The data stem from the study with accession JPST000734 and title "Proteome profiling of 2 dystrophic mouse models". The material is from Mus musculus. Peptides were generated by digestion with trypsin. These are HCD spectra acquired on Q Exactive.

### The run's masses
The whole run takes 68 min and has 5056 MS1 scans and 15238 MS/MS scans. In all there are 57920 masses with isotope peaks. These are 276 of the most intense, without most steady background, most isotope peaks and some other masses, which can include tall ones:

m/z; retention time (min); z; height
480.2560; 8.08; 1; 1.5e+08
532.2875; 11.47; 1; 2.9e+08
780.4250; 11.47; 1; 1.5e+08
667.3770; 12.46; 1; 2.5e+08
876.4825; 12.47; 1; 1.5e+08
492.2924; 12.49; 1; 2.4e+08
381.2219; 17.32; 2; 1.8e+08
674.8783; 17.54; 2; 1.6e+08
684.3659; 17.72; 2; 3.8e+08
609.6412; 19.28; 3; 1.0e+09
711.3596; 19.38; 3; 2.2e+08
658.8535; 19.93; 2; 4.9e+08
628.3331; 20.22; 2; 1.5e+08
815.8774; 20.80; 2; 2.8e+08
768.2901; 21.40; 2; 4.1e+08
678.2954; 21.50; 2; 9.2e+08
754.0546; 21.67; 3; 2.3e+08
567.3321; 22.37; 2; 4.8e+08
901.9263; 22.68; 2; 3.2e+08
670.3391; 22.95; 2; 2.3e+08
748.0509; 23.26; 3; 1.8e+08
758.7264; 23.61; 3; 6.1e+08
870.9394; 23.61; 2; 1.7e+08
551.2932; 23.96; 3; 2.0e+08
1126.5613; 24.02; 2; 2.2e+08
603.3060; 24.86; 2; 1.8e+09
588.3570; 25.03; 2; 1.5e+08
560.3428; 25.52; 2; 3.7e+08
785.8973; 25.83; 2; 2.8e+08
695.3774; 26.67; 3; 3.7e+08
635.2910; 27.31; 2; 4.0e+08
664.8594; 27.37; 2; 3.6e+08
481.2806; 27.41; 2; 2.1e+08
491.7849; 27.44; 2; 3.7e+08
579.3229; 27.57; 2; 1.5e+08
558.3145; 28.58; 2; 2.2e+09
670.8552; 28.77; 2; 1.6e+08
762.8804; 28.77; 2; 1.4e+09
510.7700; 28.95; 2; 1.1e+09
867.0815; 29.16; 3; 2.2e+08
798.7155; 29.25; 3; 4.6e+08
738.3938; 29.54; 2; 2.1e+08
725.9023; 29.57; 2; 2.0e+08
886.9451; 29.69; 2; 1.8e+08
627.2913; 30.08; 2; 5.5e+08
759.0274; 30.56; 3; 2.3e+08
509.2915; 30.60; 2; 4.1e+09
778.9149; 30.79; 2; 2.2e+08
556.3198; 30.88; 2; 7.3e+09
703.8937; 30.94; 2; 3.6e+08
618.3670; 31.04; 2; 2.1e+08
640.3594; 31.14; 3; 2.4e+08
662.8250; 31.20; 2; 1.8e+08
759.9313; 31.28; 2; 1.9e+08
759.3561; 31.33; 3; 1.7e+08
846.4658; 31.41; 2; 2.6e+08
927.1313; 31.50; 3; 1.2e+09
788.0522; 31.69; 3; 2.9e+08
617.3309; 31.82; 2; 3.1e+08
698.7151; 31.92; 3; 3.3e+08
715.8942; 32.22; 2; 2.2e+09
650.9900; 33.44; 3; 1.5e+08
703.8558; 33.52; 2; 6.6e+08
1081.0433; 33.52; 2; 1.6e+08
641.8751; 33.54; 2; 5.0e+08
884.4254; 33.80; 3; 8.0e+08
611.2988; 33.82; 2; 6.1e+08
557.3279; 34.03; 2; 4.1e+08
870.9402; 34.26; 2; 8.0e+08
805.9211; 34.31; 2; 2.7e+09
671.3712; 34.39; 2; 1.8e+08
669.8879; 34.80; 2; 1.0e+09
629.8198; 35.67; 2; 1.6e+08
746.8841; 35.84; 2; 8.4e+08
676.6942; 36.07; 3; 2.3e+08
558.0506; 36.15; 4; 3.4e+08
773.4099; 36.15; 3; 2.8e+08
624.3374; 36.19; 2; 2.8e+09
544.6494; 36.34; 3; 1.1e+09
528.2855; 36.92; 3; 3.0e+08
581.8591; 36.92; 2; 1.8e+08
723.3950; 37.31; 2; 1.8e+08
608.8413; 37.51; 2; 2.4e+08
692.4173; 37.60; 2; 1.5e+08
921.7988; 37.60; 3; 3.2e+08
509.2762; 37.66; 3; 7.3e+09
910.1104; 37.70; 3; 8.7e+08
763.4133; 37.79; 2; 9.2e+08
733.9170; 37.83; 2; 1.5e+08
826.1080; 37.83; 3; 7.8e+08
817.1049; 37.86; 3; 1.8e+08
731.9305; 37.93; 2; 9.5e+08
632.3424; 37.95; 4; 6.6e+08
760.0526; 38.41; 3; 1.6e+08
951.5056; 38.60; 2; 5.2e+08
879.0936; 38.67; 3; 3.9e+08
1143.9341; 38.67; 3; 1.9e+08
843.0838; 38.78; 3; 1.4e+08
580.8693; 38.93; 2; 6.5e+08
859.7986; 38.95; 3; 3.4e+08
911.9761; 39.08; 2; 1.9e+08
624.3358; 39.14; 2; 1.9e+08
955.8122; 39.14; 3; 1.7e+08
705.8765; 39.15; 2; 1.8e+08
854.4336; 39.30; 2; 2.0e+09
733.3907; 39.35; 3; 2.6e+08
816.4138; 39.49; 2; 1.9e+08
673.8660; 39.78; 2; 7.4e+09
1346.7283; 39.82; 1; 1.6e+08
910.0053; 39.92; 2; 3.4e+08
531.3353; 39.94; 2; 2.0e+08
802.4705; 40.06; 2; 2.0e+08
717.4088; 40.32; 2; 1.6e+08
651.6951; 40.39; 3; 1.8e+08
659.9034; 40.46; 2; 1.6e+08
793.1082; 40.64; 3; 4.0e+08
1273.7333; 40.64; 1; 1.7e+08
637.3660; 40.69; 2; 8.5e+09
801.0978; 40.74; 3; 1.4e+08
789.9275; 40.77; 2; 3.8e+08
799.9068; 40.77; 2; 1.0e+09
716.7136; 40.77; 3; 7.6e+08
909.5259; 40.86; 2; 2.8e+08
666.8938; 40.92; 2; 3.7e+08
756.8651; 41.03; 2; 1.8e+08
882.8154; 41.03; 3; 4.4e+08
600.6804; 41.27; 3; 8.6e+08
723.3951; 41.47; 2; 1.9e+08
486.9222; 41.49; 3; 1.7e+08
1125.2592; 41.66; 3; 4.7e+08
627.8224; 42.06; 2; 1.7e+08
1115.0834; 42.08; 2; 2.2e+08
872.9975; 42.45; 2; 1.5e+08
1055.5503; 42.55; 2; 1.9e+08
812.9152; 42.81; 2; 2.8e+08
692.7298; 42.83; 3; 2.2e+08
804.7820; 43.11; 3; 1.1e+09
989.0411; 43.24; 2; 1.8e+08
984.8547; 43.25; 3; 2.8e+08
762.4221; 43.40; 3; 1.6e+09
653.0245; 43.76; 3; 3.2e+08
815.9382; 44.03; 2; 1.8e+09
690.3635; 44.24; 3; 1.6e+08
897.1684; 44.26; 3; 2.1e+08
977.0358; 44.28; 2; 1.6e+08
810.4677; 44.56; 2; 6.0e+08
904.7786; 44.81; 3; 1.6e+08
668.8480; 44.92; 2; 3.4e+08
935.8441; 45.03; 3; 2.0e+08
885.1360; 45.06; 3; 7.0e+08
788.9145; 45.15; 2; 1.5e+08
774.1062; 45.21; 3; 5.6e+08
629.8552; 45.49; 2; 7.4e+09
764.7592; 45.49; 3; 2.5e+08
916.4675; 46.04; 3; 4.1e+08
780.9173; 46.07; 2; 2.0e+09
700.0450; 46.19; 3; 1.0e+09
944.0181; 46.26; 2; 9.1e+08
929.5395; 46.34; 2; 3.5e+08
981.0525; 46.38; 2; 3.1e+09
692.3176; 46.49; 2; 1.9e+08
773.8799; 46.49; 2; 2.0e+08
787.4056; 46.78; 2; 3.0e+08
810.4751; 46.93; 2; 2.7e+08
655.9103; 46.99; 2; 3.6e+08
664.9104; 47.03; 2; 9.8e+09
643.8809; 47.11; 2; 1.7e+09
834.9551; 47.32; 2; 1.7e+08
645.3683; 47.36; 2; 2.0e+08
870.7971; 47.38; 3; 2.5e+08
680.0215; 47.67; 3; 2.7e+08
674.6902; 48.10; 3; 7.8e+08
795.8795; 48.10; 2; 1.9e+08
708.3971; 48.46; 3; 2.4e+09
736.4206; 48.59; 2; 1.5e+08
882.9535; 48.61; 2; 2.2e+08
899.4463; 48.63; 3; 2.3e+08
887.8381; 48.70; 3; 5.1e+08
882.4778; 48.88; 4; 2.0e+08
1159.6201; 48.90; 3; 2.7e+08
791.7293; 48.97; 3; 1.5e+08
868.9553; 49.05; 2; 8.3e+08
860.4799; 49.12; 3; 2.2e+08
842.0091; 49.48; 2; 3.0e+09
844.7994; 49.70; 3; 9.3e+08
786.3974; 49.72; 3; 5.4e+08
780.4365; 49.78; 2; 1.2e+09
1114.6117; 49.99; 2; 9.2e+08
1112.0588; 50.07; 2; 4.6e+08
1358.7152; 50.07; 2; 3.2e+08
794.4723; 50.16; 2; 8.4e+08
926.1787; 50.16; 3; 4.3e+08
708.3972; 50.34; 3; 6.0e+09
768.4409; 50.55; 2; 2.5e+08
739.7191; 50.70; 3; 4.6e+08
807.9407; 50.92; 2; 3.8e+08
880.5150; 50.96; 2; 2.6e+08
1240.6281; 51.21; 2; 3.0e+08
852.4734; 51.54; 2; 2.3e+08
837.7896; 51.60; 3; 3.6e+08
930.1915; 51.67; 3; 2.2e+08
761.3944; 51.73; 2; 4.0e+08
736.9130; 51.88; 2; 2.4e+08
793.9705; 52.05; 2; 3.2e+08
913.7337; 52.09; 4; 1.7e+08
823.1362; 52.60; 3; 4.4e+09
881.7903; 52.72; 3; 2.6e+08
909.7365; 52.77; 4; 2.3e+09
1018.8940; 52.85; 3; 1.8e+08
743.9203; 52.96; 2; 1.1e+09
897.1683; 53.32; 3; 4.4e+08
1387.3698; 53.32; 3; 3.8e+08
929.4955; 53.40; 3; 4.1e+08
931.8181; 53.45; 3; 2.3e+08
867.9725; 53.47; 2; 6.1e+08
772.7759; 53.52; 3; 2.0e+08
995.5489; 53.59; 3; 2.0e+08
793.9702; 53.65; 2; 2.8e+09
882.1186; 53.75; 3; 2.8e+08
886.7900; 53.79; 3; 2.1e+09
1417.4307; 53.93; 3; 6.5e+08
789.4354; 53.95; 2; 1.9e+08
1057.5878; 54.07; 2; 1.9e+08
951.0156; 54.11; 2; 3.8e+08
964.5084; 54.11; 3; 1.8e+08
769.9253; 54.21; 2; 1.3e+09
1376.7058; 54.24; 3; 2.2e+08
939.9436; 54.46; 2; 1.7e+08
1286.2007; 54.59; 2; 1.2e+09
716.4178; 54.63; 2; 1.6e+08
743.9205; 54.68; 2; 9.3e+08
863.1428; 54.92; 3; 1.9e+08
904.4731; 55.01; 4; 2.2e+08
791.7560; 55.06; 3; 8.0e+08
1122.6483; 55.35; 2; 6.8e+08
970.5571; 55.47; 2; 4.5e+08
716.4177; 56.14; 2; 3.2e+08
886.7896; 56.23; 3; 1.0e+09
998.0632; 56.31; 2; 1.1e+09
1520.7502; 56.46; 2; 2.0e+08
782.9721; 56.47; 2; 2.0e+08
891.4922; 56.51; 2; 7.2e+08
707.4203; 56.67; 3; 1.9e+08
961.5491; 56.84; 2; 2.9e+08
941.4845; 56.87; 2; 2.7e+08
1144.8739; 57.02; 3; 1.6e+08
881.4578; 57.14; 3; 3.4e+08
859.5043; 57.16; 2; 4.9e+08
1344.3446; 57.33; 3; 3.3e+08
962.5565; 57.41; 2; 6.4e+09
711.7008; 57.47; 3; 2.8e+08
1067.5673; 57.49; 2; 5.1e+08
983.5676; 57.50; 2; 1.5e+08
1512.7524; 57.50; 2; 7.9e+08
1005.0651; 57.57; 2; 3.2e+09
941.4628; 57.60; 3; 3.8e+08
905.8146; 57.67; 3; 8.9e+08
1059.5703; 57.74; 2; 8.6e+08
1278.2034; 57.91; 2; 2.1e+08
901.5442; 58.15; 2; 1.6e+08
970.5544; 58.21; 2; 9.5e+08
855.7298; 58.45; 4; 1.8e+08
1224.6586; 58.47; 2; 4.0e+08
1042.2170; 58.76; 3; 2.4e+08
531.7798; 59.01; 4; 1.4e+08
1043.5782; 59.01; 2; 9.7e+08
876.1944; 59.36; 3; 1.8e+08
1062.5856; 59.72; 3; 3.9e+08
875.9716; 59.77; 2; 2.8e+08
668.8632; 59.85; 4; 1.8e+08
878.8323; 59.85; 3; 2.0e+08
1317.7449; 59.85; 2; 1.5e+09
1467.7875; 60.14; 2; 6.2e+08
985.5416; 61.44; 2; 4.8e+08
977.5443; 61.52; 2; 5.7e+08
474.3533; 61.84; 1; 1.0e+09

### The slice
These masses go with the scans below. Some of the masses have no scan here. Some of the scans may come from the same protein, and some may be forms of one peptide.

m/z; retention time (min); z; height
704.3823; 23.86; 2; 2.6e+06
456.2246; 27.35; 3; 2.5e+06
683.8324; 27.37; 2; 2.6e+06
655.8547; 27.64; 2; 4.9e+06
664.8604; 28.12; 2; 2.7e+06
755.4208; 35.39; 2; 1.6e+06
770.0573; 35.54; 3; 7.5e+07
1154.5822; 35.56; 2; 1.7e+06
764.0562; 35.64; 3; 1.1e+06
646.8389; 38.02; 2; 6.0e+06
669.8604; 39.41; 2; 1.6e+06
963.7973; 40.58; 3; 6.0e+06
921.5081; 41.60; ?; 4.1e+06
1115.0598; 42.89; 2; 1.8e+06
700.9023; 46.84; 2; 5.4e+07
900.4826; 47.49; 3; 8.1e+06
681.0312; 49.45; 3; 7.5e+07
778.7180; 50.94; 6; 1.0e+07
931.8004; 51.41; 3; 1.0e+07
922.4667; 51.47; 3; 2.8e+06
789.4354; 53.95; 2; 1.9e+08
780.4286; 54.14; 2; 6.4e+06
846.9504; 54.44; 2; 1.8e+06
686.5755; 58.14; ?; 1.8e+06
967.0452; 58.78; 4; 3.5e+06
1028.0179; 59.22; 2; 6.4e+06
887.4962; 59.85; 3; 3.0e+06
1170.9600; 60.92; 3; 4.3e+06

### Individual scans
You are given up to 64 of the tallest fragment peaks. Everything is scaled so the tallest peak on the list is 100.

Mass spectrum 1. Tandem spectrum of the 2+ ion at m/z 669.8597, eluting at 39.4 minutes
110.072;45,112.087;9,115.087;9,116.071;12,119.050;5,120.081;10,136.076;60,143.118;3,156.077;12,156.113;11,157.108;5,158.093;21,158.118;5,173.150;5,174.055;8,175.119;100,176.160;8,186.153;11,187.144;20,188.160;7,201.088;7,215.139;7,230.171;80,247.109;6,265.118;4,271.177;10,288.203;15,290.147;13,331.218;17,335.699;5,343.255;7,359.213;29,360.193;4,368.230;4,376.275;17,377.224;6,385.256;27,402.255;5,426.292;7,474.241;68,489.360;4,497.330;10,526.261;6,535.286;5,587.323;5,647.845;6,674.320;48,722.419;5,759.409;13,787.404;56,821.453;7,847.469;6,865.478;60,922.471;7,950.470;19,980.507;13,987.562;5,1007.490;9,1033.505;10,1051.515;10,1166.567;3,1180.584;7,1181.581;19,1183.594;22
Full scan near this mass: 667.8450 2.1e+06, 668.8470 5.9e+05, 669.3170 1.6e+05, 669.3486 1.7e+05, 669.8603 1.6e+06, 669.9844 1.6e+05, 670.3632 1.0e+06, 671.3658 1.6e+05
Top candidate: unidentified

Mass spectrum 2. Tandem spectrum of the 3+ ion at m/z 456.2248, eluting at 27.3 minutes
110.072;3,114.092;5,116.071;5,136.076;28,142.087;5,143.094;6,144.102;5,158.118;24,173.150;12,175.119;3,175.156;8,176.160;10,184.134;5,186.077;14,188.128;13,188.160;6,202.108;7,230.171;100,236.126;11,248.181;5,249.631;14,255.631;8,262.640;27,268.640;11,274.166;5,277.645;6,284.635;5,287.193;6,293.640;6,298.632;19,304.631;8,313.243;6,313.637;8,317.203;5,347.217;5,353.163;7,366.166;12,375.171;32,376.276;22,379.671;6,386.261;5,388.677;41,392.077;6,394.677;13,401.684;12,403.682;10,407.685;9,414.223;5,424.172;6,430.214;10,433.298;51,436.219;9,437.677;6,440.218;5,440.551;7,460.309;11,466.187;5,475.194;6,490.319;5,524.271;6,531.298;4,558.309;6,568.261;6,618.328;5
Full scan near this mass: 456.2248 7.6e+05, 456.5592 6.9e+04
Top candidate: [TMT6plex]-SVSDYDGK[TMT6plex] plus a calcium ion in place of two protons (+37.947 Da), site not determined [probable]
Peaks accounted for: 230.171 is whole tag, 433.298 is y2, 375.171 is y4^2, 136.076 is Imm-Y, 376.276 is y1, 366.166 is y4-H2O^2, 424.172 is y5-NH3^2, 293.640 is y3^2, 568.261 is y3-H2O, 618.328 is b4, 317.203 is b1, 284.635 is y3-H2O^2

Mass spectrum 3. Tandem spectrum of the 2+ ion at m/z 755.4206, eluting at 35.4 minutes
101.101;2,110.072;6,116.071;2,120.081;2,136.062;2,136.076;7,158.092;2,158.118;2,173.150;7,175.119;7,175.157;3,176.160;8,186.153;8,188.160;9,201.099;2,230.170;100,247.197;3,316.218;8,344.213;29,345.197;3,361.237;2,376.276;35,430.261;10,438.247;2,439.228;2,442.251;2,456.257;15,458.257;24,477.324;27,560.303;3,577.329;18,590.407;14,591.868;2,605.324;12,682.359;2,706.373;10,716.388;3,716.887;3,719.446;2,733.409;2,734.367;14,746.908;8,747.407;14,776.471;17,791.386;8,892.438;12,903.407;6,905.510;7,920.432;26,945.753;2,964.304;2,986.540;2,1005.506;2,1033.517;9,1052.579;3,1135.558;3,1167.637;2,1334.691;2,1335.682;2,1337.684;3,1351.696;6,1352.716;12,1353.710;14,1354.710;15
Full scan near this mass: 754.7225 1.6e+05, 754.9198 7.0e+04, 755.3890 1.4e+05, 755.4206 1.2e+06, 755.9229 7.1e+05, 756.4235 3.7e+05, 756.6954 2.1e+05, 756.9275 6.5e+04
Top candidate: [TMT6plex]-NNFEGEITK[TMT6plex] [secure]
Peaks accounted for: 230.170 is whole tag, 376.276 is y1, 344.213 is b1, 477.324 is y2, 920.432 is b6, 458.257 is b2, 577.329 is a3, 776.471 is y5, 590.407 is y3, 747.407 is p-NH3^2 iso1, 734.367 is b4, 892.438 is a6, 605.324 is b3, 706.373 is a4, 430.261 is a2, 1033.517 is b7, 316.218 is a1, 791.386 is b5, 746.908 is p-NH3^2, 905.510 is y6, 903.407 is b6-NH3, 1052.579 is y7, 120.081 is Imm-F, 719.446 is y4

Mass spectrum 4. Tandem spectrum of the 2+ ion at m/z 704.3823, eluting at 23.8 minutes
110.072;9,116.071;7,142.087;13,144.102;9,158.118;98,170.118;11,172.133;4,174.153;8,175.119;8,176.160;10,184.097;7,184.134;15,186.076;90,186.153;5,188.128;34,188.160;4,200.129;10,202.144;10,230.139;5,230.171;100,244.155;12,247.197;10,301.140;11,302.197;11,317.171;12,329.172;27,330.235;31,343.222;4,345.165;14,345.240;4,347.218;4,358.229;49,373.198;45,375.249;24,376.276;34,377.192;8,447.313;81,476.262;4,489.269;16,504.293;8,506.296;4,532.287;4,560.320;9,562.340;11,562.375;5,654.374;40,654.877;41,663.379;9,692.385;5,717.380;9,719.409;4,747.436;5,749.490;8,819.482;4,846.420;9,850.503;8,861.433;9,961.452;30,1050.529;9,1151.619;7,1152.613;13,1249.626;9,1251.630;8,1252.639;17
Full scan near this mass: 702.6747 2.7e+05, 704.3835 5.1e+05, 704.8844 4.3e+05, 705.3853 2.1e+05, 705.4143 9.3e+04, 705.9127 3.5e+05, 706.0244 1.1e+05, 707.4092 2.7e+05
Top candidate: [TMT6plex]-QMK[Succinyl]EDAK[TMT6plex] [probable]
Peaks accounted for: 230.171 is whole tag, 447.313 is y2, 358.229 is b1, 376.276 is y1, 330.235 is a1, 961.452 is b5, 489.269 is b2, 562.340 is y3, 1050.529 is y6, 717.380 is b3, 846.420 is b4

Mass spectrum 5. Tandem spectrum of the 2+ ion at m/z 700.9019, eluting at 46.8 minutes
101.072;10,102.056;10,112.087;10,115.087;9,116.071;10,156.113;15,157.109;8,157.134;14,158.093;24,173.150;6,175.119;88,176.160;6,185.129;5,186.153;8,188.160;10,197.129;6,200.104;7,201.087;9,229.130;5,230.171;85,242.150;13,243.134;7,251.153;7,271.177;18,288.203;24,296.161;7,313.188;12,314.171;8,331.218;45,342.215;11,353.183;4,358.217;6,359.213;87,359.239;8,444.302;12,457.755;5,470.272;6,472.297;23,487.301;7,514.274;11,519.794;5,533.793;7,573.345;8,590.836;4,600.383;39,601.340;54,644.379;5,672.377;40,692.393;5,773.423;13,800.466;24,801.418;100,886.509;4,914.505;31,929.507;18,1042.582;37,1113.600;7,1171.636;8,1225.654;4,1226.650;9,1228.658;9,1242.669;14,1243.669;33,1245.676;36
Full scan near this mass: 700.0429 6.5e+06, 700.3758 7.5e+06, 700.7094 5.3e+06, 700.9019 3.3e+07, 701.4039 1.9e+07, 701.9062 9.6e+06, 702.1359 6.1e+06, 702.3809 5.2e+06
Top candidate: [TMT6plex]-EIEAEIQALR [secure]
Peaks accounted for: 801.418 is b5, 175.119 is y1, 359.213 is b1, 230.171 is whole tag, 601.340 is b3, 331.218 is a1, 672.377 is b4, 600.383 is y5, 914.505 is b6, 288.203 is y2, 800.466 is y7, 158.093 is y1-NH3, 472.297 is b2, 271.177 is y2-NH3, 929.507 is y8, 157.134 is int AL-CO, 242.150 is int IQ, 773.423 is a5, 444.302 is a2, 313.188 is int IQA, 342.215 is y3-NH3, 112.087 is Imm-R-NH3, 101.072 is Imm-Q, 102.056 is Imm-E, 201.087 is int EA, 314.171 is int IEA, 573.345 is a3, 157.109 is y1-H2O, 359.239 is y3, 296.161 is int IEA-H2O, 487.301 is y4, 1113.600 is b8, 200.104 is int QA, 243.134 is int IE, 470.272 is y4-NH3, 185.129 is int AL, 692.393 is p-NH3^2, 644.379 is a4, 886.509 is a6

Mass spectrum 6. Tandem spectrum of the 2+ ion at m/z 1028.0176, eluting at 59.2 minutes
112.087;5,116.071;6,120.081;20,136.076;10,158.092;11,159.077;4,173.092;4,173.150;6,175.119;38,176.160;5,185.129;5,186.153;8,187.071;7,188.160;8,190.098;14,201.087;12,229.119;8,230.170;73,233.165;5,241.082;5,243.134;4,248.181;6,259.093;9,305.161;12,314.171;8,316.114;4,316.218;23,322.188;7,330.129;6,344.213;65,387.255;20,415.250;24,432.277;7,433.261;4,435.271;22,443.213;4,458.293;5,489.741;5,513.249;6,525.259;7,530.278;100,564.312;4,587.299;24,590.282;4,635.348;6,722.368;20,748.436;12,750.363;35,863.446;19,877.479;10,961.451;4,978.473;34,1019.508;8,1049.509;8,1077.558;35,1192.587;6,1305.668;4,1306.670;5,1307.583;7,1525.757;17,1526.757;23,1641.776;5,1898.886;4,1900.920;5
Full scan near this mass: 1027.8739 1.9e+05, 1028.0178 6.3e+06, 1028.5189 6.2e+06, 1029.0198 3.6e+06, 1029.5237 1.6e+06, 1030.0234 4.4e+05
Top candidate: [TMT6plex]-NADGYIDAEELAEIFR [secure]
Peaks accounted for: 530.278 is b3, 230.170 is whole tag, 344.213 is b1, 175.119 is y1, 1077.558 is y9, 750.363 is b5, 978.473 is b7, 587.299 is b4, 415.250 is b2, 316.218 is a1, 1526.757 is y13 iso1, 435.271 is y3, 722.368 is a5, 120.081 is Imm-F, 387.255 is a2, 863.446 is b6, 1525.757 is y13, 748.436 is y6, 305.161 is y2-NH3, 201.087 is int AE, 158.092 is y1-NH3, 136.076 is Imm-Y, 877.479 is y7, 259.093 is int EE, 1049.509 is b8, 314.171 is int ELA, 229.119 is int ID, 1019.508 is p-NH3^2, 322.188 is y2, 187.071 is int AD, 330.129 is int AEE, 513.249 is b3-NH3, 1192.587 is y10, 635.348 is y5, 241.082 is int EE-H2O, 112.087 is Imm-R-NH3, 1306.670 is y11 iso1, 185.129 is int LA, 316.114 is int DAE, 961.451 is b7-NH3, 243.134 is int EL, 173.092 is int AE-CO, 564.312 is y4, 159.077 is int AD-CO, 1305.668 is y11, 443.213 is int AEEL

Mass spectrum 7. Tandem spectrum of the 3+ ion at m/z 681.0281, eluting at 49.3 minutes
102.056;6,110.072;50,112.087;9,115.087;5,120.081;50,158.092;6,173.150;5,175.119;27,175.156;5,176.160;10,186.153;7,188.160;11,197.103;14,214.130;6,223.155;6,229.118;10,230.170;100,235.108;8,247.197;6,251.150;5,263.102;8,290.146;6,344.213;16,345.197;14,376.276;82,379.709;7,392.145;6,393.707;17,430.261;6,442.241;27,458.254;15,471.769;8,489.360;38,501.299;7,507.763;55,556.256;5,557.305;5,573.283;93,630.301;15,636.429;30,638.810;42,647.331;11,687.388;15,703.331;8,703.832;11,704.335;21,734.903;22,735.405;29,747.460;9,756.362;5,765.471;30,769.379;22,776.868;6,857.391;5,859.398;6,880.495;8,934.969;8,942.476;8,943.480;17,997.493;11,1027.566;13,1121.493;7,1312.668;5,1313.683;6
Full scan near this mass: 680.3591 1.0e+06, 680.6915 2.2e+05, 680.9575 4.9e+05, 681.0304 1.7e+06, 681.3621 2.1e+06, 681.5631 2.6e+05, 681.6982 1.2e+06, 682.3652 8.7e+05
Top candidate: [TMT6plex]-NNDGRIDFDEFLK[TMT6plex] [secure]
Peaks accounted for: 230.170 is whole tag, 573.283 is b3, 376.276 is y1, 507.763 is b7^2, 120.081 is Imm-F, 638.810 is b9^2, 489.360 is y2, 765.471 is y4, 636.429 is y3, 735.405 is y10^2 iso1, 442.241 is int DGRI, 769.379 is b5-NH3, 734.903 is y10^2, 393.707 is b5^2, 344.213 is b1, 630.301 is b4, 458.254 is b2, 1027.566 is y6, 997.493 is b7-NH3, 703.832 is b10^2 iso1, 229.118 is int ID, 747.460 is y4-H2O, 112.087 is Imm-R-NH3, 703.331 is b10^2, 880.495 is y5, 235.108 is int DF-CO, 263.102 is int DF, 776.868 is b11^2, 214.130 is int GR, 430.261 is a2, 392.145 is int FDE, 102.056 is Imm-E, 556.256 is b3-NH3

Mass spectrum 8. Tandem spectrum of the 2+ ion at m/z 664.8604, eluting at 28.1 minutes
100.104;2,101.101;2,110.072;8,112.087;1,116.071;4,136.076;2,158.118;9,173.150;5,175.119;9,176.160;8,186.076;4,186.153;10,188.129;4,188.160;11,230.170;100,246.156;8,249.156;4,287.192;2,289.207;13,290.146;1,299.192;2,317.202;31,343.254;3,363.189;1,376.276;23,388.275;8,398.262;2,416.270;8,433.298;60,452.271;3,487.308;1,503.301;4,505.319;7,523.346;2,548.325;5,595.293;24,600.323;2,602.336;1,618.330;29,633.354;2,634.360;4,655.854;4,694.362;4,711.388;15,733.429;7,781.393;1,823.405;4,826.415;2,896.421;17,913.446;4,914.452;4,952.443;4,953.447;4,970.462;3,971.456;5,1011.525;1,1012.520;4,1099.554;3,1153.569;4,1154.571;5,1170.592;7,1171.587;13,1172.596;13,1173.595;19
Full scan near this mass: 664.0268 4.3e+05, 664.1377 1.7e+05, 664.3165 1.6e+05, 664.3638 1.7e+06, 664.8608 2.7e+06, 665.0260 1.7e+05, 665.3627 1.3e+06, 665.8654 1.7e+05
Compared with scan 2, the neutral mass is about 37.95 Da lighter. Recurring here: that scan's b1, b4, y1 and y2.
Top candidate: [TMT6plex]-SVSDYDGK[TMT6plex] [secure]
Peaks accounted for: 230.170 is whole tag, 433.298 is y2, 317.202 is b1, 618.330 is b4, 376.276 is y1, 896.421 is b6, 711.388 is y4, 289.207 is a1, 388.275 is a2, 416.270 is b2, 548.325 is y3, 914.452 is y6 iso1, 1012.520 is y7, 953.447 is b7, 503.301 is b3, 694.362 is y4-NH3, 913.446 is y6, 655.854 is p-H2O^2, 600.323 is b4-H2O, 136.076 is Imm-Y, 398.262 is b2-H2O, 826.415 is y5, 781.393 is b5

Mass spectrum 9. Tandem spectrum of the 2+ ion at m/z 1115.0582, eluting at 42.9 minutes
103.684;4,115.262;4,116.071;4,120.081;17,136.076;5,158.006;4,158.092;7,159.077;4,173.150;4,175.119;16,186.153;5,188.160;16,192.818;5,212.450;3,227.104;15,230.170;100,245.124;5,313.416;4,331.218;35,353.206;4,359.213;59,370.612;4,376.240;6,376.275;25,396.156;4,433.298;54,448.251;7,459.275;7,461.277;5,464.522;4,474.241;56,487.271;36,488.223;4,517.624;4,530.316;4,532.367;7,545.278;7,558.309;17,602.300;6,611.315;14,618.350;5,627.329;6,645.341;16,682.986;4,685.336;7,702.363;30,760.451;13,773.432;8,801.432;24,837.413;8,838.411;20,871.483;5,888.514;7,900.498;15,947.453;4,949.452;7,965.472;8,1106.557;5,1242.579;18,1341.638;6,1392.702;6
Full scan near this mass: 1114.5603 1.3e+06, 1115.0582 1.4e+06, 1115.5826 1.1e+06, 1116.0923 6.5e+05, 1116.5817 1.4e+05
Top candidate: [TMT6plex]-EQASGVVSFEQPEYSVSR selected as M+1 [secure]
Peaks accounted for: 230.170 is whole tag, 359.213 is b1, 487.271 is b2, 331.218 is a1, 702.363 is b5, 801.432 is b6, 838.411 is y7 iso1, 558.309 is b3, 120.081 is Imm-F, 645.341 is b4, 175.119 is y1, 227.104 is int PE, 900.498 is b7, 611.315 is y5, 965.472 is y8, 837.413 is y7, 773.432 is a6, 685.336 is b5-NH3, 459.275 is a2, 158.092 is y1-NH3, 448.251 is y4, 627.329 is b4-H2O, 245.124 is y2-NH3, 136.076 is Imm-Y, 947.453 is y8-H2O, 530.316 is a3, 159.077 is int AS

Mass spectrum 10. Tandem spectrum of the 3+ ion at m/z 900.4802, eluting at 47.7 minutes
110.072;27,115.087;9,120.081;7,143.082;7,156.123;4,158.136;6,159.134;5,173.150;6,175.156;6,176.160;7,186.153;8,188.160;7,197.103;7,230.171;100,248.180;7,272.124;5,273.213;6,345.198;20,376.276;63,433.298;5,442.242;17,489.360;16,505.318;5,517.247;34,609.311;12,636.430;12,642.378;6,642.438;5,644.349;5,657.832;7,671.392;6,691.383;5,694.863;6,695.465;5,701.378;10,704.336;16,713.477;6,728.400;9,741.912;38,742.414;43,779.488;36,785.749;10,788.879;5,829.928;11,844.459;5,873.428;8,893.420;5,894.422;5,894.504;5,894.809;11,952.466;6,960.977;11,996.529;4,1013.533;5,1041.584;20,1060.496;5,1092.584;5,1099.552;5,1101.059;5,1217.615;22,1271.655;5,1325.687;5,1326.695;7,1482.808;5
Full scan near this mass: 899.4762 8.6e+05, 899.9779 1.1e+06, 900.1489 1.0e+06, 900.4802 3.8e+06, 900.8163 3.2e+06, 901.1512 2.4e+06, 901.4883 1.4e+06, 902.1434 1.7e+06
Compared with scan 7, the neutral mass is about 658.36 Da heavier. Shared peaks include scan 7's y1, y2 and y3.
Top candidate: [TMT6plex]-DGDK[TMT6plex]NNDGRIDFDE[Methyl]FLK[TMT6plex] [probable]
Peaks accounted for: 230.171 is whole tag, 376.276 is y1, 742.414 is y10^2 iso1, 741.912 is y10^2, 779.488 is y4, 517.247 is b3, 1217.615 is b7, 1041.584 is y6, 345.198 is b1, 442.242 is int DGRI, 489.360 is y2, 609.311 is b7^2, 636.430 is y3, 894.809 is p-NH3^3, 960.977 is b13^2, 829.928 is b11^2, 785.749 is y16^3, 701.378 is int DK[TMT6plex]NN, 728.400 is y14^3, 120.081 is Imm-F, 952.466 is b13-NH3^2, 1482.808 is y10

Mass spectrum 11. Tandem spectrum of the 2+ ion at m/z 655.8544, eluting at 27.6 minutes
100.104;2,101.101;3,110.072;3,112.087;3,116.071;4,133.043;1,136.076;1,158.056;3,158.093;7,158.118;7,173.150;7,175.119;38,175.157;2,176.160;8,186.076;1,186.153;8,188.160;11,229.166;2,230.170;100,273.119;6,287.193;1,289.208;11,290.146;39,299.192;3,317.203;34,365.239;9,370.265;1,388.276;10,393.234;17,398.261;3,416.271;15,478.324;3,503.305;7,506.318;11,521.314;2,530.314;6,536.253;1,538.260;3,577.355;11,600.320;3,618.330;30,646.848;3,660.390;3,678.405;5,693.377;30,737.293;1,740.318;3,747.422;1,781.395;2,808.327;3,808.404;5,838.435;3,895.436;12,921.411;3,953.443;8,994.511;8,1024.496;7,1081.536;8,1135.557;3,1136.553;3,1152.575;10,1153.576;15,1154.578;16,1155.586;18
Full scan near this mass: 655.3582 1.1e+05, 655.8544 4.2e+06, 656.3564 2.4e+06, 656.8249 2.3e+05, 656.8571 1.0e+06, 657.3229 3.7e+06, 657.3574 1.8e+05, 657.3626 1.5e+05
Relative to scan 8, the neutral mass is about 18.01 Da lighter. The peaks in common include scan 8's b1, b2, b3, b4 and b5. Shifted by that mass: scan 8's y3 to 530.314, y4 to 693.377, y5 to 808.404, y6 to 895.436, y7 to 994.511.
Top candidate: [TMT6plex]-SVSDYD[Dehydrated]GK[TMT6plex] [probable]
Peaks accounted for: 230.170 is whole tag, 317.203 is b1, 618.330 is b4, 693.377 is y4, 416.271 is b2, 895.436 is y6, 289.208 is a1, 388.276 is a2, 994.511 is y7, 503.305 is b3, 530.314 is y3, 808.404 is y5, 646.848 is p-H2O^2, 600.320 is b4-H2O, 398.261 is b2-H2O, 781.395 is b5, 136.076 is Imm-Y

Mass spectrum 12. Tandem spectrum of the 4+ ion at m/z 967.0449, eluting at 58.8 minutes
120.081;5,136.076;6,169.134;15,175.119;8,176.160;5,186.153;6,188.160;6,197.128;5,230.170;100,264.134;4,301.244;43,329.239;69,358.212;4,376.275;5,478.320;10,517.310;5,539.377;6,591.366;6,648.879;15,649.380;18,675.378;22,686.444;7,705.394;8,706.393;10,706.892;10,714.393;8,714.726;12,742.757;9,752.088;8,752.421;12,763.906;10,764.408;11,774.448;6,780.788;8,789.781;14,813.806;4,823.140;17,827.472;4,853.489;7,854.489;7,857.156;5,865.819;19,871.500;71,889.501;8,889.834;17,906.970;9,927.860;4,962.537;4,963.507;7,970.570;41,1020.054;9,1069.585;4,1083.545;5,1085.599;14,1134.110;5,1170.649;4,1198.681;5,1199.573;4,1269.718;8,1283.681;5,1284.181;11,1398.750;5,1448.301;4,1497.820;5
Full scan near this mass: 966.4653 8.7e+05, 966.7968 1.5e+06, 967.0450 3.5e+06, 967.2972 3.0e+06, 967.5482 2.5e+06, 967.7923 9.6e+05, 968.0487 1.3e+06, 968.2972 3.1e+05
Top candidate: [TMT6plex]-VPLFIRPEDDDEK[TMT6plex]QLLVEAIDVPVGTATLGR selected as M+1 [probable]
Peaks accounted for: 230.170 is whole tag, 871.500 is y9, 329.239 is b1, 301.244 is a1, 970.570 is y10, 675.378 is y7, 865.819 is b18^3, 649.380 is b9^2 iso1, 889.834 is b19^3 iso1, 648.879 is b9^2, 169.134 is int VP-CO, 1085.599 is y11, 789.781 is b16^3, 714.726 is b14^3 iso1, 752.421 is b15^3 iso1, 764.408 is b11^2 iso1, 763.906 is b11^2, 478.320 is b6^2, 706.892 is b10^2 iso1, 706.393 is b10^2, 889.501 is b19^3, 714.393 is b14^3, 1269.718 is y13, 175.119 is y1, 752.088 is b15^3, 854.489 is y9-H2O iso1, 686.444 is b4, 853.489 is y9-H2O, 774.448 is y8, 591.366 is b8^2, 539.377 is b3, 517.310 is y5, 1497.820 is y15, 197.128 is int VP, 1198.681 is y12, 1398.750 is y14, 120.081 is Imm-F, 358.212 is int PLF, 962.537 is p-NH3^4

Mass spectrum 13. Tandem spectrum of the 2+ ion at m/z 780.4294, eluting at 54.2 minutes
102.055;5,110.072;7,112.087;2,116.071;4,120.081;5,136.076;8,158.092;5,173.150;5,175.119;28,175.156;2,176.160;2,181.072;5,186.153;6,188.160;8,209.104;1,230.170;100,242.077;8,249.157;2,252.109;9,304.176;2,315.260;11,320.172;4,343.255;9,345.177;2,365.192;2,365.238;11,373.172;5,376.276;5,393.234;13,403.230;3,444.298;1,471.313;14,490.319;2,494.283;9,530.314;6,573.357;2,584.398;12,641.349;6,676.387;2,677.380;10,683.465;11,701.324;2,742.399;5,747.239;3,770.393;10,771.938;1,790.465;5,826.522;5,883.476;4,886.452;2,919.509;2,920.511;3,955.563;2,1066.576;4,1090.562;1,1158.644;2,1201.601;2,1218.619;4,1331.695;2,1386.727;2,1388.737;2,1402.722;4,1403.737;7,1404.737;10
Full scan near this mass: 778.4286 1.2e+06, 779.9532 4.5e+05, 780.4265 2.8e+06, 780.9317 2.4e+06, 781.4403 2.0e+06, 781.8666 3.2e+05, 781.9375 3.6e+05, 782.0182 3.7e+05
Top candidate: [TMT6plex]-YTFEIFD[Dehydrated]GK[TMT6plex] [probable]
Peaks accounted for: 230.170 is whole tag, 393.234 is b1, 365.238 is a1, 770.393 is b4, 677.380 is y4, 494.283 is b2, 136.076 is Imm-Y, 530.314 is y3, 641.349 is b3, 790.465 is y5, 376.276 is y1, 120.081 is Imm-F, 742.399 is a4, 102.055 is Imm-E, 1066.576 is y7, 883.476 is b5, 919.509 is y6

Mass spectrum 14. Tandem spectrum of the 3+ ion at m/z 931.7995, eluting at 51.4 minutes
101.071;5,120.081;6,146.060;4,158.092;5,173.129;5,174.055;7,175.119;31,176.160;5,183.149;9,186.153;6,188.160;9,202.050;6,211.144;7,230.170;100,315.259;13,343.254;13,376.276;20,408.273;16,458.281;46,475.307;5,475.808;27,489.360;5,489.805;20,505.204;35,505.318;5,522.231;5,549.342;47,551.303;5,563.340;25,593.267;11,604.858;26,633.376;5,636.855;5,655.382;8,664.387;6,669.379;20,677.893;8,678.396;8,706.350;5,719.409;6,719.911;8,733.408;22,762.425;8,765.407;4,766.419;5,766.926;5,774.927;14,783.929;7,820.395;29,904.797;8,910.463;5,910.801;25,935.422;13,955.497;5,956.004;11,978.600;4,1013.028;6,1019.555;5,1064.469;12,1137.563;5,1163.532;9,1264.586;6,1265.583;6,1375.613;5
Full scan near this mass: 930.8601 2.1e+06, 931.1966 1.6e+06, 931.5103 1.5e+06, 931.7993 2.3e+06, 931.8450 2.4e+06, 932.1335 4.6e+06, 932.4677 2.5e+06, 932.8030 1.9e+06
Top candidate: [TMT6plex]-LDK[TMT6plex]YFM[Oxidation]EQTVEDNLAW[Dioxidation]ER [probable]
Peaks accounted for: 230.170 is whole tag, 458.281 is b2, 505.204 is y3-NH3, 175.119 is y1, 820.395 is y6, 563.340 is b5^2, 489.805 is b4^2, 408.273 is b3^2, 343.254 is b1, 935.422 is y7, 315.259 is a1, 1064.469 is y8, 593.267 is y4, 1163.532 is y9, 1265.583 is y10 iso1, 1264.586 is y10, 120.081 is Imm-F, 158.092 is y1-NH3, 636.855 is b6^2, 706.350 is y5, 910.463 is p-CH4SO^3, 522.231 is y3, 101.071 is Imm-Q, 1375.613 is y11-NH3, 765.407 is b8^2, 978.600 is b4

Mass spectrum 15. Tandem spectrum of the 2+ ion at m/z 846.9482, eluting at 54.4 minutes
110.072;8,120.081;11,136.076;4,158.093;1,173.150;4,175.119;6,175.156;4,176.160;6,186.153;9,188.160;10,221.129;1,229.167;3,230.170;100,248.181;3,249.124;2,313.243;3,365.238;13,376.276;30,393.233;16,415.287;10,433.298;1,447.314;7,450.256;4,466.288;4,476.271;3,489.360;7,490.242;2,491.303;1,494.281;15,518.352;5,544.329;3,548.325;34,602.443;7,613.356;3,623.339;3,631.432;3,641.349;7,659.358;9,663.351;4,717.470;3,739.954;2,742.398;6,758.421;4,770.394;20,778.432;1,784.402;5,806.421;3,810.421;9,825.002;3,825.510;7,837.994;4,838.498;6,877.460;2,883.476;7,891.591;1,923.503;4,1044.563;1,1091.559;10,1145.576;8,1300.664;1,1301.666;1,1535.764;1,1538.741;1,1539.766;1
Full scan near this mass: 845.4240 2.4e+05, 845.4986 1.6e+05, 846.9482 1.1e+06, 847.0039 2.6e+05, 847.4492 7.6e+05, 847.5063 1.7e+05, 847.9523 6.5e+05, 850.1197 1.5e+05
Relative to scan 13, this peptide measures about 133.04 Da heavier. The peaks in common include scan 13's b1, b2, b3, b4 and b5. Shifted by that mass: scan 13's y3 to 663.351 (y4 here), y4 to 810.421 (y5 here), y5 to 923.503 (y6 here).
Top candidate: [TMT6plex]-YTFEIFDGK[TMT6plex]D [secure]
Peaks accounted for: 230.170 is whole tag, 548.325 is y3, 770.394 is b4, 393.233 is b1, 494.281 is b2, 365.238 is a1, 120.081 is Imm-F, 810.421 is y5, 1145.576 is b7, 883.476 is b5, 641.349 is b3, 742.398 is a4, 136.076 is Imm-Y, 663.351 is y4, 923.503 is y6, 466.288 is a2, 623.339 is b3-H2O, 613.356 is a3, 476.271 is b2-H2O, 1301.666 is y9 iso1, 1300.664 is y9, 491.303 is y2

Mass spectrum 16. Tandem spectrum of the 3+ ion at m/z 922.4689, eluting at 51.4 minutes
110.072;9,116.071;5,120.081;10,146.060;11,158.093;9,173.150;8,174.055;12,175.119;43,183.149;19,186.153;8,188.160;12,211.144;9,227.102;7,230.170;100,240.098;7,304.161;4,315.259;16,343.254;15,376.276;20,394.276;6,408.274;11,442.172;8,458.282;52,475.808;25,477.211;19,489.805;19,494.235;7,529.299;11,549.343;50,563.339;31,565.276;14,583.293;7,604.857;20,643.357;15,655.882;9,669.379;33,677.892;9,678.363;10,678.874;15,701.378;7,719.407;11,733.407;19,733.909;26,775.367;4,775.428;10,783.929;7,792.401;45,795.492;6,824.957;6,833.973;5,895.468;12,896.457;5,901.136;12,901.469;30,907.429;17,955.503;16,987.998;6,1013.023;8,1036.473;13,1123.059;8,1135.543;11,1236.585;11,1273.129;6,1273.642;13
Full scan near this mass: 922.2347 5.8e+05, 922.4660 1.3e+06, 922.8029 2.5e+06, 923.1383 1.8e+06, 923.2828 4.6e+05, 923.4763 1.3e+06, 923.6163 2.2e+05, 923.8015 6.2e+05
Against scan 14, this peptide measures about 27.99 Da lighter. The peaks in common include scan 14's b1, b2, b3^2, b4^2, b5^2 and y1. Shifted by that mass: that scan's y3 to 494.235, y4 to 565.276, y5 to 678.363, y6 to 792.401, y7 to 907.429.
Top candidate: [TMT6plex]-LDK[TMT6plex]YFM[Oxidation]EQTVEDNLAW[Trp->Kynurenin]ER [probable]
Peaks accounted for: 230.170 is whole tag, 458.282 is b2, 792.401 is y6, 175.119 is y1, 563.339 is b5^2, 901.469 is p-CH4SO^3 iso1, 489.805 is b4^2, 477.211 is y3-NH3, 907.429 is y7, 315.259 is a1, 343.254 is b1, 565.276 is y4, 1036.473 is y8, 901.136 is p-CH4SO^3, 1236.585 is y10, 408.274 is b3^2, 1135.543 is y9, 120.081 is Imm-F, 678.363 is y5, 158.093 is y1-NH3, 701.378 is b7^2, 494.235 is y3, 304.161 is y2, 775.367 is y6-NH3

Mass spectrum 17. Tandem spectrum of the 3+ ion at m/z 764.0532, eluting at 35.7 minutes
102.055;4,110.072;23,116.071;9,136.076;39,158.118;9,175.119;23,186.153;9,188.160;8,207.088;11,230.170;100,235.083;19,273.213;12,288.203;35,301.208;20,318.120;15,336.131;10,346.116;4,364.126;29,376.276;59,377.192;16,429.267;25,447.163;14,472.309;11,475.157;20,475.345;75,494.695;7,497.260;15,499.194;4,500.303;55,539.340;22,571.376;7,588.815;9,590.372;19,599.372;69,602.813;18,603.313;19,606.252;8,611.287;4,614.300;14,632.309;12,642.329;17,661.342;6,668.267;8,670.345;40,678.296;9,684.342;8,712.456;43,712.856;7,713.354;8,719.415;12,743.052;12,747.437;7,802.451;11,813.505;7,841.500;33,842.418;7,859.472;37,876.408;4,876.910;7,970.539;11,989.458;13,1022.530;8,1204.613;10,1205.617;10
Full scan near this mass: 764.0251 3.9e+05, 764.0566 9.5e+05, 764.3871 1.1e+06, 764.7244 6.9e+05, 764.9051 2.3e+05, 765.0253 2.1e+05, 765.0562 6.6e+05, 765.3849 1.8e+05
Top candidate: [TMT6plex]-AQAVLEED[Dehydrated]HYGM[Oxidation]EDVK[TMT6plex] [probable]
Peaks accounted for: 230.170 is whole tag, 475.345 is y2, 599.372 is b4, 376.276 is y1, 500.303 is b3, 712.456 is b5, 136.076 is Imm-Y, 859.472 is y6-CH4SO, 841.500 is b6, 364.126 is int ED[Dehydrated]H, 429.267 is b2, 110.072 is Imm-H, 301.208 is b1, 590.372 is y3, 235.083 is int D[Dehydrated]H, 603.313 is b9^2 iso1, 602.813 is b9^2, 273.213 is a1, 719.415 is y4, 207.088 is int D[Dehydrated]H-CO, 970.539 is b7, 802.451 is y5-CH4SO, 472.309 is a3, 1205.617 is b9 iso1, 1204.613 is b9, 684.342 is b10^2, 713.354 is b11^2 iso1, 1022.530 is y7-CH4SO, 571.376 is a4, 712.856 is b11^2, 813.505 is a6, 346.116 is int ED[Dehydrated]H-H2O, 102.055 is Imm-E

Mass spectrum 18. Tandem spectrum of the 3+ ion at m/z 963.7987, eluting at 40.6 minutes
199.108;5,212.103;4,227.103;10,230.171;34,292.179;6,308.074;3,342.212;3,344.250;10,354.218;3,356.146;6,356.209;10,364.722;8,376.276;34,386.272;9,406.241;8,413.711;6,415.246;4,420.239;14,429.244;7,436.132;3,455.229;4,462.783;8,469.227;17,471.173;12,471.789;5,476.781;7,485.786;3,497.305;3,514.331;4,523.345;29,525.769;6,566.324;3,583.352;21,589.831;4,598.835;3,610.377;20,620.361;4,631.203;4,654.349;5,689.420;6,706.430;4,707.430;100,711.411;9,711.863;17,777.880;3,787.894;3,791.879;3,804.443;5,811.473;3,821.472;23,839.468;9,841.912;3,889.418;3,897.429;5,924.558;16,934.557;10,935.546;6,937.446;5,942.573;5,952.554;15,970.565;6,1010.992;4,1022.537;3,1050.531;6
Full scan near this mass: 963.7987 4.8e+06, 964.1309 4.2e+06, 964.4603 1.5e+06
Top candidate: [TMT6plex]-RQS[Phospho]QQLPEEDC[Carbamidomethyl]M[Oxidation]QLNPSFK[TMT6plex] [secure]
Peaks accounted for: 707.430 is y4, 230.171 is whole tag, 376.276 is y1, 523.345 is y2, 821.472 is y5, 583.352 is b3-H3PO4, 610.377 is y3, 711.863 is b10-H3PO4^2, 469.227 is b5^2, 952.554 is b6-H3PO4, 420.239 is b5-H3PO4^2, 471.173 is int PEED, 934.557 is y6, 356.209 is b4-H3PO4^2, 227.103 is int PE, 839.468 is b5-H3PO4, 386.272 is b1, 711.411 is b4-H3PO4, 476.781 is b6-H3PO4^2, 1050.531 is b6, 292.179 is b3-H3PO4^2, 356.146 is int PEE, 525.769 is b6^2, 689.420 is y4-H2O, 199.108 is int PE-CO, 654.349 is b9-H3PO4^2, 937.446 is b5, 804.443 is y5-NH3, 589.831 is b8-H3PO4^2, 631.203 is int PEEDC[Carbamidomethyl], 514.331 is b2, 212.103 is int NP, 308.074 is int C[Carbamidomethyl]M[Oxidation], 791.879 is b11-H3PO4^2, 354.218 is y4^2, 1022.537 is a6, 497.305 is b2-NH3, 436.132 is int C[Carbamidomethyl]M[Oxidation]Q

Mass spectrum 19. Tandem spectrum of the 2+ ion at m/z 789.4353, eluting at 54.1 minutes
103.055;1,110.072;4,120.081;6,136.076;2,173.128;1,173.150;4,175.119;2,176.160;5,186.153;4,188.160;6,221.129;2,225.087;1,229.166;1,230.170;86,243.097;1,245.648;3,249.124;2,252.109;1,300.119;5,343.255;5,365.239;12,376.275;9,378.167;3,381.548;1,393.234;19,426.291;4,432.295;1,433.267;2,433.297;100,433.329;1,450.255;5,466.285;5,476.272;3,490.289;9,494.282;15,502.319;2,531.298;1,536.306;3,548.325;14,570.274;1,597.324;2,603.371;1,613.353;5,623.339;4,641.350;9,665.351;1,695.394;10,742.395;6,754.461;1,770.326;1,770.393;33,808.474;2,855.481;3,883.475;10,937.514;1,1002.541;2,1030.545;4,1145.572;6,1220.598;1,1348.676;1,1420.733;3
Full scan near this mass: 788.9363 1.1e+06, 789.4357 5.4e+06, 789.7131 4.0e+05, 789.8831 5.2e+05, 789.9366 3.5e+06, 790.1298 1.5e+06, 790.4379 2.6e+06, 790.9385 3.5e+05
Relative to scan 13, this peptide measures about 18.01 Da heavier. Recurring here: that scan's b1, b2, b3, b4, b5 and y1. Moved by the same mass: scan 13's y3 to 548.325, y4 to 695.394, y5 to 808.474, y6 to 937.514.
Top candidate: [TMT6plex]-YTFEIFDGK[TMT6plex] [secure]
Peaks accounted for: 433.297 is y2, 230.170 is whole tag, 770.393 is b4, 393.234 is b1, 494.282 is b2, 548.325 is y3, 365.239 is a1, 883.475 is b5, 695.394 is y4, 376.275 is y1, 641.350 is b3, 1145.572 is b7, 120.081 is Imm-F, 742.395 is a4, 466.285 is a2, 613.353 is a3, 1030.545 is b6, 623.339 is b3-H2O, 855.481 is a5, 476.272 is b2-H2O, 378.167 is int TFE, 808.474 is y5, 249.124 is int TF, 136.076 is Imm-Y, 221.129 is int TF-CO, 531.298 is y3-NH3, 937.514 is y6

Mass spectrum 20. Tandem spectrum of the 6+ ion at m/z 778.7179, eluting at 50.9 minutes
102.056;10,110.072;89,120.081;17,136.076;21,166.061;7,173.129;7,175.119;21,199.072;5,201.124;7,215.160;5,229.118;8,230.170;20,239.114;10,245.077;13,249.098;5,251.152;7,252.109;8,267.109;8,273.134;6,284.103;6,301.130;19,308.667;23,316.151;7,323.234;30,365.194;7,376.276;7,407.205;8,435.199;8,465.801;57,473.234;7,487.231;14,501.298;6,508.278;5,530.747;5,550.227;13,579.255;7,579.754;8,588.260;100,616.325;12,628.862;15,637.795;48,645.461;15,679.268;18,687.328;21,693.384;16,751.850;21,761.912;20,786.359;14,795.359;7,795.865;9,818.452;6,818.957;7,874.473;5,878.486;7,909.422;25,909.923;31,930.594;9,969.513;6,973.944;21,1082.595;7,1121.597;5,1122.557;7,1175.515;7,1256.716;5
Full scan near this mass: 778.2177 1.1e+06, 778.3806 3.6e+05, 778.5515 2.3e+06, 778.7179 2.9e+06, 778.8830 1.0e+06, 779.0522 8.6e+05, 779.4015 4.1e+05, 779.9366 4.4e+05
Top candidate: [TMT6plex]-RDDNNESDVVESLDEIYHTGTFAQIHEM[Oxidation]QDLGDK[TMT6plex]LR selected as M+3 [favoured]
Peaks accounted for: 588.260 is b8^2, 110.072 is Imm-H, 465.801 is y6^2, 637.795 is b9^2, 909.923 is b14^2 iso1, 323.234 is y3^2, 909.422 is b14^2, 308.667 is b3^2, 751.850 is b11^2, 136.076 is Imm-Y, 687.328 is b10^2, 973.944 is b15^2, 175.119 is y1, 230.170 is whole tag, 301.130 is int YH, 120.081 is Imm-F, 645.461 is y3, 786.359 is b12-H2O^2, 487.231 is b6^2, 245.077 is int DE, 616.325 is b3, 239.114 is int HT, 102.056 is Imm-E, 930.594 is y6, 795.865 is b12^2 iso1, 229.118 is int VE, 267.109 is int HE, 579.754 is b8-H2O^2 iso1, 316.151 is int VES, 795.359 is b12^2, 251.152 is b2^2, 201.124 is int SL, 1175.515 is b8, 579.255 is b8-H2O^2, 173.129 is int SL-CO, 273.134 is int YH-CO, 501.298 is b2, 1256.716 is y9-CH4SO, 530.747 is b7^2, 249.098 is int HE-H2O

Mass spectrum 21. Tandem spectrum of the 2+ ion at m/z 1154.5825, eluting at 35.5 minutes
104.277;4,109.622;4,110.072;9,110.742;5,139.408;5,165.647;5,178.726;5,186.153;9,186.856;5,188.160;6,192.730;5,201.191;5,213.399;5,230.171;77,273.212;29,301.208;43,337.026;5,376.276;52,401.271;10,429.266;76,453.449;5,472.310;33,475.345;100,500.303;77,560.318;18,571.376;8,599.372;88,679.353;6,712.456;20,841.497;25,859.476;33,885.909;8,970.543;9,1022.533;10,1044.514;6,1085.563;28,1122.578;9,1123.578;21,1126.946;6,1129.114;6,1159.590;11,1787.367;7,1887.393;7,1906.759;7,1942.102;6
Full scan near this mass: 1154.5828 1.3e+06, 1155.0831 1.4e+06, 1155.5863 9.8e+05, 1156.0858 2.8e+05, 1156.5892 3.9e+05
Compared with scan 17, this peptide measures about 18.01 Da heavier. The peaks in common include scan 17's b2, b3, b4, b5, b6, b7, y1 and y2.
Top candidate: [TMT6plex]-AQAVLEEDHYGM[Oxidation]EDVK[TMT6plex] [secure]
Peaks accounted for: 475.345 is y2, 599.372 is b4, 500.303 is b3, 230.171 is whole tag, 429.266 is b2, 376.276 is y1, 301.208 is b1, 859.476 is y6-CH4SO, 472.310 is a3, 273.212 is a1, 1085.563 is b8, 841.497 is b6, 712.456 is b5, 1159.590 is y8-CH4SO, 1022.533 is y7-CH4SO, 401.271 is a2, 110.072 is Imm-H, 1122.578 is p-CH4SO^2, 970.543 is b7, 571.376 is a4

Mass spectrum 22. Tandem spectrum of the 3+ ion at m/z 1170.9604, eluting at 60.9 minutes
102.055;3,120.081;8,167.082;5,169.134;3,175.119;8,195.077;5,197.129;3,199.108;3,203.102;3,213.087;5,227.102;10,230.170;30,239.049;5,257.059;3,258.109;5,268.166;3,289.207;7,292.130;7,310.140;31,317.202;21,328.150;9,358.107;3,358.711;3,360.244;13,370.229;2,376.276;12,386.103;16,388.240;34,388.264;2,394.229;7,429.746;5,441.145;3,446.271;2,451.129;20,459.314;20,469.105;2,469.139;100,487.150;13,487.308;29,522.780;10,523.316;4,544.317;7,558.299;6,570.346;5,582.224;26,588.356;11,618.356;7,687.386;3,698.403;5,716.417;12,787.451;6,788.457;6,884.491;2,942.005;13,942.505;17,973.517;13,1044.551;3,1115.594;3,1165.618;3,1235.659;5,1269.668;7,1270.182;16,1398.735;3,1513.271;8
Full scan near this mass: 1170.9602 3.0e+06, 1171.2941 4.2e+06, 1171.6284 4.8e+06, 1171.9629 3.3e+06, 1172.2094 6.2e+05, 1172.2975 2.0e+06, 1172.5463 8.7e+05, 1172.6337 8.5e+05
Top candidate: [TMT6plex]-SAVTQAADAALATVEPVAQAAEELRAETAALSR [probable]
Peaks accounted for: 388.240 is b2, 230.170 is whole tag, 487.308 is b3, 317.202 is b1, 459.314 is a3, 942.505 is y18^2 iso1, 360.244 is a2, 942.005 is y18^2, 973.517 is b8, 716.417 is b5, 588.356 is b4, 175.119 is y1, 289.207 is a1, 618.356 is y6, 544.317 is y10^2, 1269.668 is y25^2, 787.451 is b6, 258.109 is int AAD, 698.403 is b5-H2O, 570.346 is b4-H2O, 1398.735 is y13-H2O, 1115.594 is b10, 1044.551 is b9, 102.055 is Imm-E, 268.166 is int PVA, 446.271 is y4, 370.229 is b2-H2O

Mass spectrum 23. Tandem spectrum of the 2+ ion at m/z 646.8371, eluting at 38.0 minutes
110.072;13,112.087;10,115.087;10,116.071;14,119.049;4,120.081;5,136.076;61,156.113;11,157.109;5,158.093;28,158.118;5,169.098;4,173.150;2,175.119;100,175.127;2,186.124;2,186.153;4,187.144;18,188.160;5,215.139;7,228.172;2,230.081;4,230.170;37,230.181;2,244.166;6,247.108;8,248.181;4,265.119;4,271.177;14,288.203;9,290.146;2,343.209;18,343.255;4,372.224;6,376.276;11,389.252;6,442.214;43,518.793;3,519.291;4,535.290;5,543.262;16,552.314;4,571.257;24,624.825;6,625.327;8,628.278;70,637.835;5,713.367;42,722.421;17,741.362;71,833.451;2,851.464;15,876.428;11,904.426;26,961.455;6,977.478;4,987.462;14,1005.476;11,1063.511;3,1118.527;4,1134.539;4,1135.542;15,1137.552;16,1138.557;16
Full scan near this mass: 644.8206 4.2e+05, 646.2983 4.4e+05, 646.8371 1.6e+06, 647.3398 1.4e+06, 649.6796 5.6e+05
Top candidate: [TMT6plex]-DD[Dehydrated]EGLYTLR [uncertain]; or [TMT6plex]-D[Dehydrated]DEGLYTLR [uncertain]
Peaks accounted for (top candidate): 175.119 is y1, 741.362 is b5, 628.278 is b4, 136.076 is Imm-Y, 442.214 is b2, 713.367 is a5, 230.170 is whole tag, 158.093 is y1-NH3, 904.426 is b6, 571.257 is b3, 187.144 is int TL-CO, 722.421 is y6, 543.262 is a3, 851.464 is y7, 987.462 is b7-H2O, 271.177 is y2-NH3, 876.428 is a6, 1005.476 is b7, 112.087 is Imm-R-NH3, 288.203 is y2, 247.108 is int YT-H2O, 215.139 is int TL, 372.224 is y3-NH3, 389.252 is y3, 535.290 is y4-NH3, 157.109 is y1-H2O, 637.835 is p-H2O^2, 265.119 is int YT, 552.314 is y4, 977.478 is a7, 833.451 is y7-H2O

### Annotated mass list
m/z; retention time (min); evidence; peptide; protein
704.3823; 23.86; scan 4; [TMT6plex]-QMK[Succinyl]EDAK[TMT6plex]; Tnnc2
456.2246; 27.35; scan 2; [TMT6plex]-SVSDYDGK[TMT6plex] + a calcium ion in place of two protons (+37.947 Da) (site open); P4hb
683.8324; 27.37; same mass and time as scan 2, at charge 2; [TMT6plex]-SVSDYDGK[TMT6plex] and a calcium ion in place of two protons (+37.947 Da), position not fixed by the fragments; P4hb
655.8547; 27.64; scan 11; [TMT6plex]-SVSDYD[Dehydrated]GK[TMT6plex]; P4hb
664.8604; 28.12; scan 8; [TMT6plex]-SVSDYDGK[TMT6plex]; P4hb
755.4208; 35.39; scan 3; [TMT6plex]-NNFEGEITK[TMT6plex]; P4hb
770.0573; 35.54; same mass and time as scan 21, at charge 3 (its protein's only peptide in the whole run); [TMT6plex]-AQAVLEEDHYGM[Oxidation]EDVK[TMT6plex]; Lonp1 (rests on one peptide)
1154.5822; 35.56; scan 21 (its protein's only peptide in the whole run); [TMT6plex]-AQAVLEEDHYGM[Oxidation]EDVK[TMT6plex]; Lonp1 (rests on one peptide)
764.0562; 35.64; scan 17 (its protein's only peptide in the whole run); [TMT6plex]-AQAVLEED[Dehydrated]HYGM[Oxidation]EDVK[TMT6plex]; Lonp1 (rests on one peptide)
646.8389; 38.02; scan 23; [TMT6plex]-DD[Dehydrated]EGLYTLR (site uncertain); Myom2
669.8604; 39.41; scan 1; unlabelled; -
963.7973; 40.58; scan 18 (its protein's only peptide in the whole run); [TMT6plex]-RQS[Phospho]QQLPEEDC[Carbamidomethyl]M[Oxidation]QLNPSFK[TMT6plex]; Plpp7 (rests on one peptide)
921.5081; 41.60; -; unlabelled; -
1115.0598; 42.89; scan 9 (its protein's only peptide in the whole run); [TMT6plex]-EQASGVVSFEQPEYSVSR selected as M+1; Itgb4 (rests on one peptide)
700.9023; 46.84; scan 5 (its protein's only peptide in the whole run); [TMT6plex]-EIEAEIQALR; Nefm (rests on one peptide)
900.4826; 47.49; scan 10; [TMT6plex]-DGDK[TMT6plex]NNDGRIDFDE[Methyl]FLK[TMT6plex]; Tnnc2
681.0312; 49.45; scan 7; [TMT6plex]-NNDGRIDFDEFLK[TMT6plex]; Tnnc2
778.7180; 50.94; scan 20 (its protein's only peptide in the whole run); [TMT6plex]-RDDNNESDVVESLDEIYHTGTFAQIHEM[Oxidation]QDLGDK[TMT6plex]LR selected as M+3 (uncertain); Lonp1, if the peptide is right (rests on one peptide)
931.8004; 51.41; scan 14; [TMT6plex]-LDK[TMT6plex]YFM[Oxidation]EQTVEDNLAW[Dioxidation]ER; Myom2
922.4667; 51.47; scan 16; [TMT6plex]-LDK[TMT6plex]YFM[Oxidation]EQTVEDNLAW[Trp->Kynurenin]ER; Myom2
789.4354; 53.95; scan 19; [TMT6plex]-YTFEIFDGK[TMT6plex]; Myom2
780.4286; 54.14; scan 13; [TMT6plex]-YTFEIFD[Dehydrated]GK[TMT6plex]; Myom2
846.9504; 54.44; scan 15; [TMT6plex]-YTFEIFDGK[TMT6plex]D; Myom2
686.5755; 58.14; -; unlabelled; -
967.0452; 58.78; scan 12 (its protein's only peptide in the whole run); [TMT6plex]-VPLFIRPEDDDEK[TMT6plex]QLLVEAIDVPVGTATLGR selected as M+1; Itgb4 (rests on one peptide)
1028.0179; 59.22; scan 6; [TMT6plex]-NADGYIDAEELAEIFR; Tnnc2
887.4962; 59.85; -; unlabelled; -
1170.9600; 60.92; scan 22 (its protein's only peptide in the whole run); [TMT6plex]-SAVTQAADAALATVEPVAQAAEELRAETAALSR; Smtn (rests on one peptide)

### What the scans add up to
- Scans 2, 3, 8 and 11: 2 peptides of Protein disulfide-isomerase (P4hb, P09103). These scans cover residues 216-224 and 266-273 of its 509 residues.
- Scans 4, 6, 7 and 10: 4 peptides of Troponin C, skeletal muscle (Tnnc2, P20801). These scans cover residues 83-89, 106-121 and 138-154 of its 160 residues.
- Scans 9 and 12: 2 peptides of Integrin beta-4 (Itgb4, A2A863). These scans cover residues 948-978 and 988-1005 of its 1818 residues.
- Scans 13, 14, 15, 16, 19 and 23: 4 peptides of Myomesin 2 (Myom2, Q14BI5). These scans cover residues 126-143, 348-356 and 1301-1310 of its 1463 residues.